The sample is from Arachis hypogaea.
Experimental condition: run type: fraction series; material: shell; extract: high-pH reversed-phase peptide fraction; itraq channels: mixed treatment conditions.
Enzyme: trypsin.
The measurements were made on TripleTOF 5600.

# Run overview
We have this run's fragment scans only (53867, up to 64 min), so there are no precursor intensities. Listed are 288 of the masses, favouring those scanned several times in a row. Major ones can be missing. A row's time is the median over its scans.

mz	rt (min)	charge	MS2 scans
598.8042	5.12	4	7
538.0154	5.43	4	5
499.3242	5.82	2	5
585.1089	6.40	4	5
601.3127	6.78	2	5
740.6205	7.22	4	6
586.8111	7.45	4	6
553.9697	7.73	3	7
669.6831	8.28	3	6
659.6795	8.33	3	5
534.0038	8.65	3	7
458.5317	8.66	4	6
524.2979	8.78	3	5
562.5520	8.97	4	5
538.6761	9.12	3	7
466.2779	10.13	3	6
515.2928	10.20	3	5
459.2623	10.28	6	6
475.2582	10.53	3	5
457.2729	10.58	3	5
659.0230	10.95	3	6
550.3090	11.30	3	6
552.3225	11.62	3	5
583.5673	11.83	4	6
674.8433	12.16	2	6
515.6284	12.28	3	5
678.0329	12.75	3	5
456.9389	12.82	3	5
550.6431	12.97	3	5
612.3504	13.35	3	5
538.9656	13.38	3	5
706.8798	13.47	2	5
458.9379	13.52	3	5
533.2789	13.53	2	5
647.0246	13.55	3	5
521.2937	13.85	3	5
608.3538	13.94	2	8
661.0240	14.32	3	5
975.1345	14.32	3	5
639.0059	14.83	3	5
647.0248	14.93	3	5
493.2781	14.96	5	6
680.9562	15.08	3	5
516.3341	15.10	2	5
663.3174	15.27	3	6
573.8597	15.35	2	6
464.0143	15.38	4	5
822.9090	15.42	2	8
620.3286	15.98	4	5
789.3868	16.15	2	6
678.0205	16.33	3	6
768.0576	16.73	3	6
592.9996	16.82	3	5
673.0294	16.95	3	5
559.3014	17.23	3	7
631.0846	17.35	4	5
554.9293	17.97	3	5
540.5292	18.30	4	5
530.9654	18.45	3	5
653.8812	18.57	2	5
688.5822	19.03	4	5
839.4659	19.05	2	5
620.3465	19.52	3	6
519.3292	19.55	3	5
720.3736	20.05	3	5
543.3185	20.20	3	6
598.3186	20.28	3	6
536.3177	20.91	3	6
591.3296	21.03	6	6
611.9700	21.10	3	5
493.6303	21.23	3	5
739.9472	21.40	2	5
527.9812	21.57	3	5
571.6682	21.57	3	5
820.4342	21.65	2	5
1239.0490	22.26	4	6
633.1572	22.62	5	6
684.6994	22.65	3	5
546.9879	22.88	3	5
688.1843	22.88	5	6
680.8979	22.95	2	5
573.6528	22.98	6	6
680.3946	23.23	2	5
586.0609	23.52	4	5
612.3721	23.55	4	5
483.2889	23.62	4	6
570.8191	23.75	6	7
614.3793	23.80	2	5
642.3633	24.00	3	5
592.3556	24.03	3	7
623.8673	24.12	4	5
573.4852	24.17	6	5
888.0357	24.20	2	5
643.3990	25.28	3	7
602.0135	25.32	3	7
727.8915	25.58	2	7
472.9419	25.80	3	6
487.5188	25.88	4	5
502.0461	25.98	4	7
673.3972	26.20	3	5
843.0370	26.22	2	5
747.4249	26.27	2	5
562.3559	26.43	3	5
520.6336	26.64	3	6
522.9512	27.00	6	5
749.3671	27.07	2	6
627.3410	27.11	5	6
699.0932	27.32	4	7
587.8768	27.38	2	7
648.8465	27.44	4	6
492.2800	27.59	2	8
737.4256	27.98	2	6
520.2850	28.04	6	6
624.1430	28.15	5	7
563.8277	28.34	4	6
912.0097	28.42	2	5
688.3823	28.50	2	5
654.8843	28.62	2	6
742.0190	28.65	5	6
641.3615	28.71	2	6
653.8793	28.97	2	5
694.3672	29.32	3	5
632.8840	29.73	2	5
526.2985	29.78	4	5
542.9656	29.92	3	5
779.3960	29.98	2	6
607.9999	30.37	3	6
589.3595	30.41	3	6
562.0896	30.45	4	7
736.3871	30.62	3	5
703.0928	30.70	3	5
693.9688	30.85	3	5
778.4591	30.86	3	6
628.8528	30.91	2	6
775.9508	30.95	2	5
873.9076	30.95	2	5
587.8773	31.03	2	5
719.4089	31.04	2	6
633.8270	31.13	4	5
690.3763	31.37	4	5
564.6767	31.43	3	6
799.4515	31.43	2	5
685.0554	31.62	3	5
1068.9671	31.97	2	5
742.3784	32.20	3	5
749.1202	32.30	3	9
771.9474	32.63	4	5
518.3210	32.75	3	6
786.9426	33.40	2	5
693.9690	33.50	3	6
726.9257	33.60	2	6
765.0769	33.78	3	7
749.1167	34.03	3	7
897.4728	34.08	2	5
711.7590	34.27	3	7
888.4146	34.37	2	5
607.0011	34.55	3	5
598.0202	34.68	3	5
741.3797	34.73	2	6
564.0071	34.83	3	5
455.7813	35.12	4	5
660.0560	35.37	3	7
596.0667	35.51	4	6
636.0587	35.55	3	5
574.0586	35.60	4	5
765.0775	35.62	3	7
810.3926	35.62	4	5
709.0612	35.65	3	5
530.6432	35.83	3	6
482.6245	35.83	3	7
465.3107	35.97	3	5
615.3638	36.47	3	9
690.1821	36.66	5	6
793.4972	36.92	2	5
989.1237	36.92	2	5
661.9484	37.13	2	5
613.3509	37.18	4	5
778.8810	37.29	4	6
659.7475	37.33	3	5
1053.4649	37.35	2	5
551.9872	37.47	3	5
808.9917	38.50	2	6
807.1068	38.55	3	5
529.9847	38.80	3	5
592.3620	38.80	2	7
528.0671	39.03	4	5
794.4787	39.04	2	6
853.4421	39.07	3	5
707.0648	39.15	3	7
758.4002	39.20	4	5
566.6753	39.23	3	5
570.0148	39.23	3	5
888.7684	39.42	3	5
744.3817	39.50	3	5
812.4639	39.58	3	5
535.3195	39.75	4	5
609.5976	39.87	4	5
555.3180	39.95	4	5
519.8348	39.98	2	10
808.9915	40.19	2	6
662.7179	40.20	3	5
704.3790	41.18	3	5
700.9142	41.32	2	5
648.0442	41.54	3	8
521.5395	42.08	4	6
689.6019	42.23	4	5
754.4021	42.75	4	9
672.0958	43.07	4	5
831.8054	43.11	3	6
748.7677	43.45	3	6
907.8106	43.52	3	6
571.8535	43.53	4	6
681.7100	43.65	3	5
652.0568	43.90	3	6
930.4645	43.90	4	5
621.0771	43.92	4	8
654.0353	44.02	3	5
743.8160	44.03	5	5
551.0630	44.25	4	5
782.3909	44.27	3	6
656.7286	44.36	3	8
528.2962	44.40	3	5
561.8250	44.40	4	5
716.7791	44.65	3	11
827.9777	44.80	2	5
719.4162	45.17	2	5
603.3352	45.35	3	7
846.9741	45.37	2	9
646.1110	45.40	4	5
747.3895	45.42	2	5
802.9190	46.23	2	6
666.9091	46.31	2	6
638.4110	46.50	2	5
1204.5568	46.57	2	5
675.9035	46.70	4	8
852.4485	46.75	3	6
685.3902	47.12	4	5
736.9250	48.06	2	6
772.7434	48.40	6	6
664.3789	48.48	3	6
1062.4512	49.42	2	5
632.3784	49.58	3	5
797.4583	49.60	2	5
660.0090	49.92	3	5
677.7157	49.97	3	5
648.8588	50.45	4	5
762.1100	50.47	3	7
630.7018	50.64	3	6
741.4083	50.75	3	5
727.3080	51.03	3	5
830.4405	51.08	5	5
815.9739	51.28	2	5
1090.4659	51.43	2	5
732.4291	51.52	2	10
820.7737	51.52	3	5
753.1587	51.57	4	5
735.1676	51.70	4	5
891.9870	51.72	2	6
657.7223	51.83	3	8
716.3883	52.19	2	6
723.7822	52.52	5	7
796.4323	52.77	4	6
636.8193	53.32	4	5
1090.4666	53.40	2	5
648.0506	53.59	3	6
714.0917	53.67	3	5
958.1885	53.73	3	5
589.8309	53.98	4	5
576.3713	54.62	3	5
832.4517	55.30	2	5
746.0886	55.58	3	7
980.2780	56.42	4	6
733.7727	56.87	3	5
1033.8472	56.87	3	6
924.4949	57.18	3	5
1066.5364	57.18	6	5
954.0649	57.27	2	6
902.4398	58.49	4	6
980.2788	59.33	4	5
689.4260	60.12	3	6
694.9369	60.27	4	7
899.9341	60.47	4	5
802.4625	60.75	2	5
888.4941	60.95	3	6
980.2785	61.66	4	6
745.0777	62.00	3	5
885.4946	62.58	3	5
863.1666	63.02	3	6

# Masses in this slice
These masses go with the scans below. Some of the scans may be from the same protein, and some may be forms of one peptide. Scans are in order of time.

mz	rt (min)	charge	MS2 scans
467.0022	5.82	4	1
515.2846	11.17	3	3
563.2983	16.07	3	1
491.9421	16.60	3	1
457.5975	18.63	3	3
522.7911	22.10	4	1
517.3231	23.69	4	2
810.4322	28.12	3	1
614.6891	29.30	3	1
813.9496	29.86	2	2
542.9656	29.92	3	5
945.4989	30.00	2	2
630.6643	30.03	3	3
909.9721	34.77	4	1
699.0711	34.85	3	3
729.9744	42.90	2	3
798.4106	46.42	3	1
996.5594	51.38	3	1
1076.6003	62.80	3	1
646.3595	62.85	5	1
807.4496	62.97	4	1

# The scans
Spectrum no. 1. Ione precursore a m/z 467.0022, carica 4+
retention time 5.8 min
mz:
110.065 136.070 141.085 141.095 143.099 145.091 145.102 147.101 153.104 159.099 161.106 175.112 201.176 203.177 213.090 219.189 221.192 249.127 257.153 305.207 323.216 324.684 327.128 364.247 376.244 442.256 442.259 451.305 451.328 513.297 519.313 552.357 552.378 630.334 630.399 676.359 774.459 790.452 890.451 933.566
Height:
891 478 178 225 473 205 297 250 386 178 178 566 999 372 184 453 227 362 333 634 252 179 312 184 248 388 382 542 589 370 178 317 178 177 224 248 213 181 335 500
Candidate: (+304.21)-HAYVDPNDPTK(+304.21) (90%)
Assignments: y2+ at 552.36, b3+ at 676.36, b5+ at 890.45

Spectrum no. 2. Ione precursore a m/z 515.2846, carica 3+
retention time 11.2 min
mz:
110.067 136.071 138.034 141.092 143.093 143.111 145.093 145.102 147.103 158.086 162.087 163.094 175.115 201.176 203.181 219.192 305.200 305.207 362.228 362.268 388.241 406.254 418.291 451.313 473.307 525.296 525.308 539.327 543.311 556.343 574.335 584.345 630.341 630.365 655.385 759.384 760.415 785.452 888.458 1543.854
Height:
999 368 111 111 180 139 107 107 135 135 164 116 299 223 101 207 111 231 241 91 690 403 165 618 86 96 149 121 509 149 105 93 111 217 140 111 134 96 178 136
Candidate: (+304.21)-THLEEN(+0.98)GIGIR (85%)
Assignments: b1+ at 406.25, b2-H2O+ at 525.31, b2+ at 543.31, y6+ at 630.37, b4+ at 785.45, y8+ at 888.46, precursor+ at 1543.85

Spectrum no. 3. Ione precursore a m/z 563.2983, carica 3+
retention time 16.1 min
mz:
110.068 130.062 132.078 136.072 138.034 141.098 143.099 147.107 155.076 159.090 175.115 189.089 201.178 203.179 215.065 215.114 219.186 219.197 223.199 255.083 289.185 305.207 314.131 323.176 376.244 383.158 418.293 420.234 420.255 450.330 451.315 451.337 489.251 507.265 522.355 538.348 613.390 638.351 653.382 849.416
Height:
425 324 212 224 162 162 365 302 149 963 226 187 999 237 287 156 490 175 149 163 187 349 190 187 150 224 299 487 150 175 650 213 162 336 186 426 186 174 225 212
Candidate: (+304.21)-DSLNDWDSK(+304.21) (99%)
Assignments: imm. W at 159.09, intact tag at 305.21, b1+ at 420.23, y1+ at 451.32, b2-H2O+ at 489.25, b2+ at 507.27, y2+ at 538.35, y3+ at 653.38, b5+ at 849.42

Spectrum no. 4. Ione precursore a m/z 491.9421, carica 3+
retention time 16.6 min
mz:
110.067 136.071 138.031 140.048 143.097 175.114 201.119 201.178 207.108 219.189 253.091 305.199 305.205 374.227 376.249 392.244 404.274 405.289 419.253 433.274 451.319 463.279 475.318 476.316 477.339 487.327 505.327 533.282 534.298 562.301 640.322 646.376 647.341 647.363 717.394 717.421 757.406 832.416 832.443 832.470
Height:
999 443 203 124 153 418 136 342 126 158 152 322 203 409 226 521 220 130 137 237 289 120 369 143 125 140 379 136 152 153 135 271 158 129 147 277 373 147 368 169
Candidate: (+304.21)-SLHDALC(+57.02)VVR (99%)
Assignments: b1+ at 392.24, a2+ at 477.34, b2-H2O+ at 487.33, b2+ at 505.33, y4+ at 533.28, y5+ at 646.38, y6+ at 717.42, b4+ at 757.41, y7+ at 832.44

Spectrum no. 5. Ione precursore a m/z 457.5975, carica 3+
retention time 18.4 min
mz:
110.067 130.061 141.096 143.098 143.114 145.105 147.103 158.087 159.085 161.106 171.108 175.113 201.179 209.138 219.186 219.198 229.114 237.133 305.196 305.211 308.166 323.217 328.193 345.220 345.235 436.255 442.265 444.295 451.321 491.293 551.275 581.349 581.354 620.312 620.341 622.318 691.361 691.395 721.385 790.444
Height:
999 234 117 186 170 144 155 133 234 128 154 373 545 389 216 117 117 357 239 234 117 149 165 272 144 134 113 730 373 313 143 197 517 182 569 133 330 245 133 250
Candidate: (+304.21)-WEAVHVAVR (98%)
Assignments: y3-NH3+ at 328.19, y3+ at 345.22, y4+ at 444.30, b1+ at 491.29, y5+ at 581.35, b2+ at 620.34, b3+ at 691.36, b4+ at 790.44

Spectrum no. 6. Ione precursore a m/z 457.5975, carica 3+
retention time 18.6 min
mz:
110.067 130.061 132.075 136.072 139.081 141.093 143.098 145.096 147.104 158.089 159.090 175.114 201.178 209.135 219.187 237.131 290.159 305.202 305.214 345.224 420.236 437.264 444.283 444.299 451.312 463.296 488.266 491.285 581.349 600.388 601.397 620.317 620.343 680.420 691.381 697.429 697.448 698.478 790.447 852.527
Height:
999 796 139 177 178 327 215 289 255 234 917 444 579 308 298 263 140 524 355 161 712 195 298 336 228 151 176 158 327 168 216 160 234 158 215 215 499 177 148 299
The same precursor as scan 5 and at about the same time. Shared peaks include scan 5's b1+, b2+, b4+, y3+, y4+ and y5+.
Candidate: (+304.21)-WEAVHVAVR (99%)
Assignments: imm. W at 159.09, intact tag at 305.21, y3+ at 345.22, y4+ at 444.30, a1+ at 463.30, b1+ at 491.29, y5+ at 581.35, b2+ at 620.34, y6+ at 680.42, b3+ at 691.38, b4+ at 790.45

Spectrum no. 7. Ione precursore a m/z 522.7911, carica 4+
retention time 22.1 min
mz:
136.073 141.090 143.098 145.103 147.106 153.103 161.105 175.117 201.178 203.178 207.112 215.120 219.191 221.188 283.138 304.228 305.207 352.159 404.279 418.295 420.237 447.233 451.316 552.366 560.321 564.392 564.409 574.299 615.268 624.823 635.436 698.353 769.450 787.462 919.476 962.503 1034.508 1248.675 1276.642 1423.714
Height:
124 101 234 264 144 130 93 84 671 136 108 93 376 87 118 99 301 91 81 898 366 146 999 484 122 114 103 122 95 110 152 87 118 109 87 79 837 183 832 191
Candidate: (+304.21)-DVERDDIEFITK(+304.21) (99%)
Assignments: b1+ at 420.24, y1+ at 451.32, y2+ at 552.37, b7++ at 574.30, b5+ at 919.48, b6+ at 1034.51, b8+ at 1276.64, b9+ at 1423.71

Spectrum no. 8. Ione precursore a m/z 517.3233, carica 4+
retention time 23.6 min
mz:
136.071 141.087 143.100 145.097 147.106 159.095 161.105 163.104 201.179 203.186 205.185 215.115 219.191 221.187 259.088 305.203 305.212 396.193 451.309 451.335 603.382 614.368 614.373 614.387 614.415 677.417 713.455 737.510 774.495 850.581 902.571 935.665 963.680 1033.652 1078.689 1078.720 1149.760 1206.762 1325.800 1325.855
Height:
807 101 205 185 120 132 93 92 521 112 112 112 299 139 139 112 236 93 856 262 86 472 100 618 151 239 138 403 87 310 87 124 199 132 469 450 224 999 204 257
Candidate: (+304.21)-K(+304.21)LIDAGFVYK(+304.21) (99%)
Assignments: intact tag at 305.21, y1+ at 451.31, y2+ at 614.39, b7++ at 677.42, y3+ at 713.46, b1+ at 737.51, b2+ at 850.58, b3+ at 963.68, b4+ at 1078.72, b5+ at 1149.76, b6+ at 1206.76

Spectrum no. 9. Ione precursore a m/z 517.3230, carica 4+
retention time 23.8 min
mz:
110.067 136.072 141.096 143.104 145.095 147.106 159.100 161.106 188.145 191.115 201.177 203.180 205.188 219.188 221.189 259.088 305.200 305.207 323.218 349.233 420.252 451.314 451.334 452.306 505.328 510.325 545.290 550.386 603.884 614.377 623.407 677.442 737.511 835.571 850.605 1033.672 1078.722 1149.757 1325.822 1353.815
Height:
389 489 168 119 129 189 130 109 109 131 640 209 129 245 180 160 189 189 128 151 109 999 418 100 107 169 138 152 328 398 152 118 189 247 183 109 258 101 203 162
Same precursor as scan 8 and at about the same time. Recurring here: scan 8's b1+, b4+, b5+, y1+ and y2+.
Candidate: (+304.21)-K(+304.21)LIDAGFVYK(+304.21) (99%)
Assignments: y1+ at 451.31, b6++ at 603.88, y2+ at 614.38, b1+ at 737.51, b2+ at 850.61, b4+ at 1078.72, b5+ at 1149.76, b7+ at 1353.82

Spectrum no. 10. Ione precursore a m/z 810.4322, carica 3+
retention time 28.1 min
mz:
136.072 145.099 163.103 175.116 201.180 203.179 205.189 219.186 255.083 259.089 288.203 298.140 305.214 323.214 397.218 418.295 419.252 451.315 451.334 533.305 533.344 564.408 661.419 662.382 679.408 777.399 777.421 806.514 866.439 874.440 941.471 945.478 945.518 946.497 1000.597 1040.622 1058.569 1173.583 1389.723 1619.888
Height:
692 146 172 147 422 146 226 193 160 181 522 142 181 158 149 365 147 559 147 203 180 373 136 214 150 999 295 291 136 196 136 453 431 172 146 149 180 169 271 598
Candidate: (+304.21)-LDEDPALDSEYAQNLK(+304.21) (99%)
Assignments: intact tag at 305.21, b1+ at 418.30, y1+ at 451.32, y2+ at 564.41, y3-NH3+ at 661.42, b4+ at 777.40, y4+ at 806.51, b5+ at 874.44, b6+ at 945.48, y6+ at 1040.62, b7+ at 1058.57, b8+ at 1173.58

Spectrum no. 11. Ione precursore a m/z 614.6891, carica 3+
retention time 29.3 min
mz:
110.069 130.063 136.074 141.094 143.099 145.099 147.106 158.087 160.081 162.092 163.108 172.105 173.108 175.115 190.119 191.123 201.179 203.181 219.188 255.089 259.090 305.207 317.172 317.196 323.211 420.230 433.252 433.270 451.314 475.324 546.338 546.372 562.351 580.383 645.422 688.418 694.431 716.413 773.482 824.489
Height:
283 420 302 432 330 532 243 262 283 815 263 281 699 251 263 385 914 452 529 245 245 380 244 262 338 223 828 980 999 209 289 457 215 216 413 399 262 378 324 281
Candidate: (+304.21)-QLVQMNPFEK(+304.21) (99%)
Assignments: b1+ at 433.27, y1+ at 451.31, y2-H2O+ at 562.35, b3+ at 645.42, b4+ at 773.48, y4+ at 824.49

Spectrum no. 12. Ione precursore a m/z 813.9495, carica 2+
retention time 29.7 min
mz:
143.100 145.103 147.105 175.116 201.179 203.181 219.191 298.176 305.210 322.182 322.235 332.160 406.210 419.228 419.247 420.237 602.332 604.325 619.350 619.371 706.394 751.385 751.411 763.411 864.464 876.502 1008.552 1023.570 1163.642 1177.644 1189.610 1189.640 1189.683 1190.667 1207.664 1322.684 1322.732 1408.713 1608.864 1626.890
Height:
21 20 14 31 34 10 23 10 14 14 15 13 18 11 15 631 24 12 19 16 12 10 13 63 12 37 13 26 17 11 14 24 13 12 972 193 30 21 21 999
Candidate: (+304.21)-DPSFIGSPVTFR (99%)
Assignments: y1+ at 175.12, int(PVT) at 298.18, intact tag at 305.21, y2+ at 322.18, int(PSF) at 332.16, y3-NH3+ at 406.21, b1+ at 420.24, y5-NH3+ at 602.33, b3+ at 604.33, y5+ at 619.35, y6+ at 706.39, b4+ at 751.39, y7+ at 763.41, b5+ at 864.46, y8+ at 876.50, y9+ at 1023.57, y11-H2O+ at 1189.64, y11+ at 1207.66

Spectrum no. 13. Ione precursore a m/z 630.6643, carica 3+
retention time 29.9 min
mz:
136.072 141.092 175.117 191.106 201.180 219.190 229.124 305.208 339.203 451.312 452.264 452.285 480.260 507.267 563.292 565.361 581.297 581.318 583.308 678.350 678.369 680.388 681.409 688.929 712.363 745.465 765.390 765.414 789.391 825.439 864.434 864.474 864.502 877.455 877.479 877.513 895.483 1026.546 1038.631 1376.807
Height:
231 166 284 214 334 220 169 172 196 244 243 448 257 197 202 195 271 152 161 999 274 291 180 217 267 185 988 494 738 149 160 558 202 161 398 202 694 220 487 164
Candidate: (+304.21)-FIDGGTMVSPTAYAR (99%)
Assignments: y1+ at 175.12, b1+ at 452.29, y4+ at 480.26, y5-H2O+ at 563.29, b2+ at 565.36, y5+ at 581.30, y6+ at 678.35, b3+ at 680.39, y7+ at 765.39, y8+ at 864.47, b6-H2O+ at 877.48, b6+ at 895.48

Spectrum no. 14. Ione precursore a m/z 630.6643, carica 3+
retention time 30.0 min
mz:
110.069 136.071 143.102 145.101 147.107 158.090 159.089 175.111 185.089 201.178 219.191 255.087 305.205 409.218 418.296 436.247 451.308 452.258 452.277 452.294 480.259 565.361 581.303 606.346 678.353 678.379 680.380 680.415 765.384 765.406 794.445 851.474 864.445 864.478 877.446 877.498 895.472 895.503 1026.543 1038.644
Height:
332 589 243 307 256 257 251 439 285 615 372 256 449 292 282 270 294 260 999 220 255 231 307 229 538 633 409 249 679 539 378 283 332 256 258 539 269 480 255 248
The same precursor as scan 13 and at about the same time. Shared peaks include that scan's b1+, b2+, b3+, b6+, y4+, y5+, y6+ and y7+.
Candidate: (+304.21)-FIDGGTMVSPTAYAR (99%)
Assignments: y1-NH3+ at 158.09, y3+ at 409.22, b1+ at 452.28, y4+ at 480.26, b2+ at 565.36, y5+ at 581.30, y6+ at 678.35, b3+ at 680.38, y7+ at 765.38, b5+ at 794.45, y8+ at 864.45, b6+ at 895.47, b7+ at 1026.54

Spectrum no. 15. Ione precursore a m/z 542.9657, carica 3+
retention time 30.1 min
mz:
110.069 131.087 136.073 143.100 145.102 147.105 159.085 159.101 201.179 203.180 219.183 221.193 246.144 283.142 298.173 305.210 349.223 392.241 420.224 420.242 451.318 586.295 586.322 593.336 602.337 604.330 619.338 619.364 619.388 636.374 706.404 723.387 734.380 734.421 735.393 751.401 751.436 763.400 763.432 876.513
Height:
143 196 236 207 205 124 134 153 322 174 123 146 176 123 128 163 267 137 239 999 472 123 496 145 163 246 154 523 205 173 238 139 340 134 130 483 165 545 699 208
Same neutral mass as scan 12, at another charge and at about the same time. Recurring here: that scan's b1+, b3+, b4+, y5+, y6+ and y8+.
Candidate: (+304.21)-DPSFIGSPVTFR (90%)
Assignments: b1+ at 420.24, b3-H2O+ at 586.32, y5-NH3+ at 602.34, b3+ at 604.33, y5+ at 619.36, y6+ at 706.40, b4+ at 751.40, y8+ at 876.51

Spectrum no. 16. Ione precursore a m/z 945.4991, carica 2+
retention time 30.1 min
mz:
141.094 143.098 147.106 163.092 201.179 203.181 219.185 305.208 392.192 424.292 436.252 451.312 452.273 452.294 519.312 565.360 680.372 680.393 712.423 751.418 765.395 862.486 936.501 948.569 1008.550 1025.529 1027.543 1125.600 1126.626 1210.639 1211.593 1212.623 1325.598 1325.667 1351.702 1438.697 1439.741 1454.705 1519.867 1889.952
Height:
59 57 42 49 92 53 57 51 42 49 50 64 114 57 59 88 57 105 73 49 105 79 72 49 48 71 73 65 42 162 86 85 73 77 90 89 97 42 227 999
The same neutral mass as scan 13, at another charge and at about the same time. The peaks in common include that scan's b1+, b2+, b3+ and y7+.
Candidate: (+304.21)-FIDGGTMVSPTAYAR (90%)
Assignments: y3-NH3+ at 392.19, a1+ at 424.29, b1+ at 452.27, b2+ at 565.36, b3+ at 680.39, y7+ at 765.40, precursor-H2O++ at 936.50, b8+ at 1125.60, b9+ at 1212.62, y13+ at 1325.60, y14+ at 1438.70

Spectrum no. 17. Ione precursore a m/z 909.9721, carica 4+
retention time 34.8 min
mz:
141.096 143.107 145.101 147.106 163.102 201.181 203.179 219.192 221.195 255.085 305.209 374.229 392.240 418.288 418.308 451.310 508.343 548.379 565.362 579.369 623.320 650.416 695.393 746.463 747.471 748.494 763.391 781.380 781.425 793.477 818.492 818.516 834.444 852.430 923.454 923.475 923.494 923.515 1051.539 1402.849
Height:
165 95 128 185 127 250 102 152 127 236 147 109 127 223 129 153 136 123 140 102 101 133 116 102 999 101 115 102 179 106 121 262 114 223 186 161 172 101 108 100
Candidate: (+304.21)-SSGSASAAQGSSQTGDAGLAFFSGSNALAPAAGK(+304.21) (90%)
Assignments: intact tag at 305.21, y5++ at 374.23, b1+ at 392.24, y1+ at 451.31, y2+ at 508.34, y3+ at 579.37, b4+ at 623.32, y4+ at 650.42, y5+ at 747.47, b6-H2O+ at 763.39, b6+ at 781.38, y6+ at 818.49, b7+ at 852.43, b8+ at 923.48, b9+ at 1051.54

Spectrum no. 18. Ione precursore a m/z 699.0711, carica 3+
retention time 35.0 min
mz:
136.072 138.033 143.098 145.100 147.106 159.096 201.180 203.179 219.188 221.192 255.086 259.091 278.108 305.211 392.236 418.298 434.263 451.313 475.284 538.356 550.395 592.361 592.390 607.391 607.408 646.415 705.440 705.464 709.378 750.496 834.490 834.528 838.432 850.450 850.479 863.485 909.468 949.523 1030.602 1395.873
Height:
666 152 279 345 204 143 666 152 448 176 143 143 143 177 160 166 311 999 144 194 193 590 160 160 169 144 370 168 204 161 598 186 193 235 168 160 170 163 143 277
Candidate: (+304.21)-STVLELTYNYGVK(+304.21) (99%)
Assignments: intact tag at 305.21, y1+ at 451.31, b2-H2O+ at 475.28, y2+ at 550.40, b3+ at 592.36, y3+ at 607.41, b4+ at 705.44, b5+ at 834.49, b7-H2O+ at 1030.60

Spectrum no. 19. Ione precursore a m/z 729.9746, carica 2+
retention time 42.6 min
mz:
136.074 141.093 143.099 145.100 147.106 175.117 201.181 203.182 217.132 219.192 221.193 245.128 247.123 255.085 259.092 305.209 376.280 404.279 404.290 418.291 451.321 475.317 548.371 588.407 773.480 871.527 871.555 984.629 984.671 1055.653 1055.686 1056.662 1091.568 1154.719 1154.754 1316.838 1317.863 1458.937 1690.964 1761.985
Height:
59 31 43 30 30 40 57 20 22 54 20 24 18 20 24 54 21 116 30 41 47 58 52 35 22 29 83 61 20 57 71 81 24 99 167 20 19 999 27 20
Candidate: (+304.21)-VAIGQVLLSVR (80%) / (+304.21)-VALTYRK(+304.21) (15%)
More than one sequence is compatible with the scan.
Assignments for the leading candidate: y1+ at 175.12, intact tag at 305.21, a1+ at 376.28, b1+ at 404.28, b2+ at 475.32, b3+ at 588.41, b5+ at 773.48, y8+ at 871.53, y9+ at 984.63, y10+ at 1055.65

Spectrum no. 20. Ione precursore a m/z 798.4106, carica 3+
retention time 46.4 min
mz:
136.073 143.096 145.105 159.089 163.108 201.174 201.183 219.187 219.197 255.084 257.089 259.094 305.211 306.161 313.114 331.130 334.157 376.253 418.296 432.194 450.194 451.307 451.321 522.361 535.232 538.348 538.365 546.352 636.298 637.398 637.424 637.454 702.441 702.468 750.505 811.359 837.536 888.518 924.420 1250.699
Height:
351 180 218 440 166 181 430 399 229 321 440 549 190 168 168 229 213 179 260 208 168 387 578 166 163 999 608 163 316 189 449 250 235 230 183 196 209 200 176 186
Candidate: EGSGFWFLSTGGDSQSLVSK(+304.21) (90%)
Assignments: imm. W at 159.09, b4-H2O+ at 313.11, b4+ at 331.13, y1+ at 451.32, y2+ at 538.35, y3+ at 637.42, y4+ at 750.51, y5+ at 837.54, b8+ at 924.42

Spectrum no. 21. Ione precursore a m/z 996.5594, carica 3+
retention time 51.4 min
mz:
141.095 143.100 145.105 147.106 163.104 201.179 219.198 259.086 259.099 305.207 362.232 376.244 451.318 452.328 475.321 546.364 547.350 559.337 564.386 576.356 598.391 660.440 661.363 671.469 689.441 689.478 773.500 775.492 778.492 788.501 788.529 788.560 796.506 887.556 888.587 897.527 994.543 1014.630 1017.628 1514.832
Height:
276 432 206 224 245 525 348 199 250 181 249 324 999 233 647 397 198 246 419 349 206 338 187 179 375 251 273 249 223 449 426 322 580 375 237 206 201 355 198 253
Candidate: (+304.21)-AVTLVPEPFTM(+15.99)ENDLLTPTFK(+304.21) (90%)
Assignments: b1+ at 376.24, y1+ at 451.32, b2+ at 475.32, b3+ at 576.36, y2+ at 598.39, b4+ at 689.44, y4-H2O+ at 778.49, b5+ at 788.53, y5+ at 897.53, b7+ at 1014.63

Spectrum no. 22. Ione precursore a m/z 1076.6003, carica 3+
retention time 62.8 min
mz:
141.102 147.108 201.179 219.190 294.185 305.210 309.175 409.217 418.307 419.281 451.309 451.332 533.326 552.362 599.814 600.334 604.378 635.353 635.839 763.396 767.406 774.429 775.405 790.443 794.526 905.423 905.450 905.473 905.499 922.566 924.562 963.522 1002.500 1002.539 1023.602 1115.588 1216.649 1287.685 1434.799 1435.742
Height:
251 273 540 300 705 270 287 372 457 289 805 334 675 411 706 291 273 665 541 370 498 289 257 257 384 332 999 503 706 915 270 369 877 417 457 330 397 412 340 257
Candidate: (+304.21)-LN(+0.98)AGEDPITAFVLSSEAALTGAELTK(+304.21) (75%)
Assignments: b2+ at 533.33, y2+ at 552.36, b6+ at 905.45, y6+ at 922.57, b7+ at 1002.50, y7+ at 1023.60, b8+ at 1115.59, b9+ at 1216.65, b10+ at 1287.69

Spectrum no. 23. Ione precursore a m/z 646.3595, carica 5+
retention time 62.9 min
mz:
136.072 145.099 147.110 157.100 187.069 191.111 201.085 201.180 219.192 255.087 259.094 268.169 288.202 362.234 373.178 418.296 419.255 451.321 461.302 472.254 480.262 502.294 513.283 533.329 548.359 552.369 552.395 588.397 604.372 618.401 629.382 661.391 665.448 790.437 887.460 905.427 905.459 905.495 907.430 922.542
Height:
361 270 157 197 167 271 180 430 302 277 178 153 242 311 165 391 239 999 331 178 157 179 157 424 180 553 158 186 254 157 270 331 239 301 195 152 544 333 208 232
Candidate: (+304.21)-LN(+0.98)AGEDPITAFVLSSEAALTGAELTK(+304.21) (90%)
Assignments: y2-NH3++ at 268.17, b1+ at 418.30, y1+ at 451.32, b2+ at 533.33, y2+ at 552.37, b3+ at 604.37, b4+ at 661.39, y3+ at 665.45, b5+ at 790.44, b6-H2O+ at 887.46, b6+ at 905.46, y6+ at 922.54

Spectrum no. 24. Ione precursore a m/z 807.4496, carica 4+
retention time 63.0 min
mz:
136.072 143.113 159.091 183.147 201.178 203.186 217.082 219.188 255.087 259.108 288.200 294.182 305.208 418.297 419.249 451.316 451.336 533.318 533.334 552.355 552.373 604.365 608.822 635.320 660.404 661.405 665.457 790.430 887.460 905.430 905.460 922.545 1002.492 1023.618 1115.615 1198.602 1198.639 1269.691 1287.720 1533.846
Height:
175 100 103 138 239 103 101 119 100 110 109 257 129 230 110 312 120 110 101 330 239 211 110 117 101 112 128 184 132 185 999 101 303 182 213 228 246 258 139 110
Relative to scan 23, the neutral mass is about 0.99 Da lighter. Recurring here: scan 23's b1+, y1+, y2+, y3+ and y6+. Shifted by that mass: that scan's b4+ to 660.40.
Candidate: (+304.21)-LNAGEDPITAFVLSSEAALTGAELTK(+304.21) (90%)
Assignments: b1+ at 418.30, y1+ at 451.32, y2+ at 552.37, y9++ at 604.37, b4+ at 660.40, y3+ at 665.46, b6-NH3+ at 887.46, y6+ at 922.55, y7+ at 1023.62, b9-NH3+ at 1198.64, b10-NH3+ at 1269.69

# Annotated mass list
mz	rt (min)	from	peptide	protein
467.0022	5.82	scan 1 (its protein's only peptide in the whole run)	(+304.21)-HAYVDPNDPTK(+304.21)	Uncharacterized protein (A0A445EG41) (rests on one peptide)
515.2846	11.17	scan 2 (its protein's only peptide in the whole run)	(+304.21)-THLEEN(+0.98)GIGIR	Xaa-Pro aminopeptidase P (A0A444Z9S5) (rests on one peptide)
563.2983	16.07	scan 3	(+304.21)-DSLNDWDSK(+304.21)	3,4-dihydroxy-2-butanone kinase (A0A444Z1I5)
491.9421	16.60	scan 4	(+304.21)-SLHDALC(+57.02)VVR	T-complex protein 1 subunit delta (A0A444ZUB2)
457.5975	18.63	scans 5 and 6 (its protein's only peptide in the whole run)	(+304.21)-WEAVHVAVR	Heme-binding protein (A0A445A3M9) (rests on one peptide)
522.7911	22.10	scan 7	(+304.21)-DVERDDIEFITK(+304.21)	T-complex protein 1 subunit delta (A0A444ZUB2)
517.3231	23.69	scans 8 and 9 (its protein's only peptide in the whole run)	(+304.21)-K(+304.21)LIDAGFVYK(+304.21)	NAD-dependent epimerase/dehydratase domain-containing protein (A0A444XYR4) (rests on one peptide)
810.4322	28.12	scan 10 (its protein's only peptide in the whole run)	(+304.21)-LDEDPALDSEYAQNLK(+304.21)	Peroxidase (A0A444Y6R0) (rests on one peptide)
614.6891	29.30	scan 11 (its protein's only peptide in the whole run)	(+304.21)-QLVQMNPFEK(+304.21)	Pentacotripeptide-repeat region of PRORP domain-containing protein (A0A445EDI2) (rests on one peptide)
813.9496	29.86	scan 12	(+304.21)-DPSFIGSPVTFR	Uncharacterized protein (A0A444YYM3)
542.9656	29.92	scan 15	(+304.21)-DPSFIGSPVTFR	Uncharacterized protein (A0A444YYM3)
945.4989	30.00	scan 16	(+304.21)-FIDGGTMVSPTAYAR	a variant or close relative of non-specific serine/threonine protein kinase (A0A444ZYU5)
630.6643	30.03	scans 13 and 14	(+304.21)-FIDGGTMVSPTAYAR	a variant or close relative of non-specific serine/threonine protein kinase (A0A444ZYU5)
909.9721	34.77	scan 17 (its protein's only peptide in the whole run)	(+304.21)-SSGSASAAQGSSQTGDAGLAFFSGSNALAPAAGK(+304.21)	Uncharacterized protein (A0A445D6F5) (rests on one peptide)
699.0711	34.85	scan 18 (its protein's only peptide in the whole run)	(+304.21)-STVLELTYNYGVK(+304.21)	lactoylglutathione lyase (A0A445DY22) (rests on one peptide)
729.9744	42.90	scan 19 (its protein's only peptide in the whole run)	(+304.21)-VAIGQVLLSVR (uncertain)	Uncharacterized protein (A0A444ZMD9), if the peptide is right (rests on one peptide)
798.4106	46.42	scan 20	EGSGFWFLSTGGDSQSLVSK(+304.21)	Uncharacterized protein (A0A444YYM3)
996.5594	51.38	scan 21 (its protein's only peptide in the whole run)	(+304.21)-AVTLVPEPFTM(+15.99)ENDLLTPTFK(+304.21)	Long-chain-fatty-acid--CoA ligase (A0A444Z7I1) (rests on one peptide)
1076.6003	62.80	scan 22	(+304.21)-LN(+0.98)AGEDPITAFVLSSEAALTGAELTK(+304.21) (uncertain)	3,4-dihydroxy-2-butanone kinase (A0A444Z1I5), if the peptide is right
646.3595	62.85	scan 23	(+304.21)-LN(+0.98)AGEDPITAFVLSSEAALTGAELTK(+304.21)	3,4-dihydroxy-2-butanone kinase (A0A444Z1I5)
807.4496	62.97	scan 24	(+304.21)-LNAGEDPITAFVLSSEAALTGAELTK(+304.21)	3,4-dihydroxy-2-butanone kinase (A0A444Z1I5)

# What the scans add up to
- Scans 3, 23 and 24: 2 peptides of 3,4-dihydroxy-2-butanone kinase (Ahy_B05g075600, A0A444Z1I5). These scans cover residues 399-407 and 522-547 of its 592 residues. Scan 22 may belong here too.
- Scans 4 and 7: 2 peptides of T-complex protein 1 subunit delta (Ahy_B03g062418, A0A444ZUB2). These scans cover residues 323-334 and 399-408 of its 534 residues.
- Scans 12, 15 and 20: 2 peptides of Uncharacterized protein (Ahy_B05g074348, A0A444YYM3). These scans cover residues 73-84 and 118-137 of its 210 residues.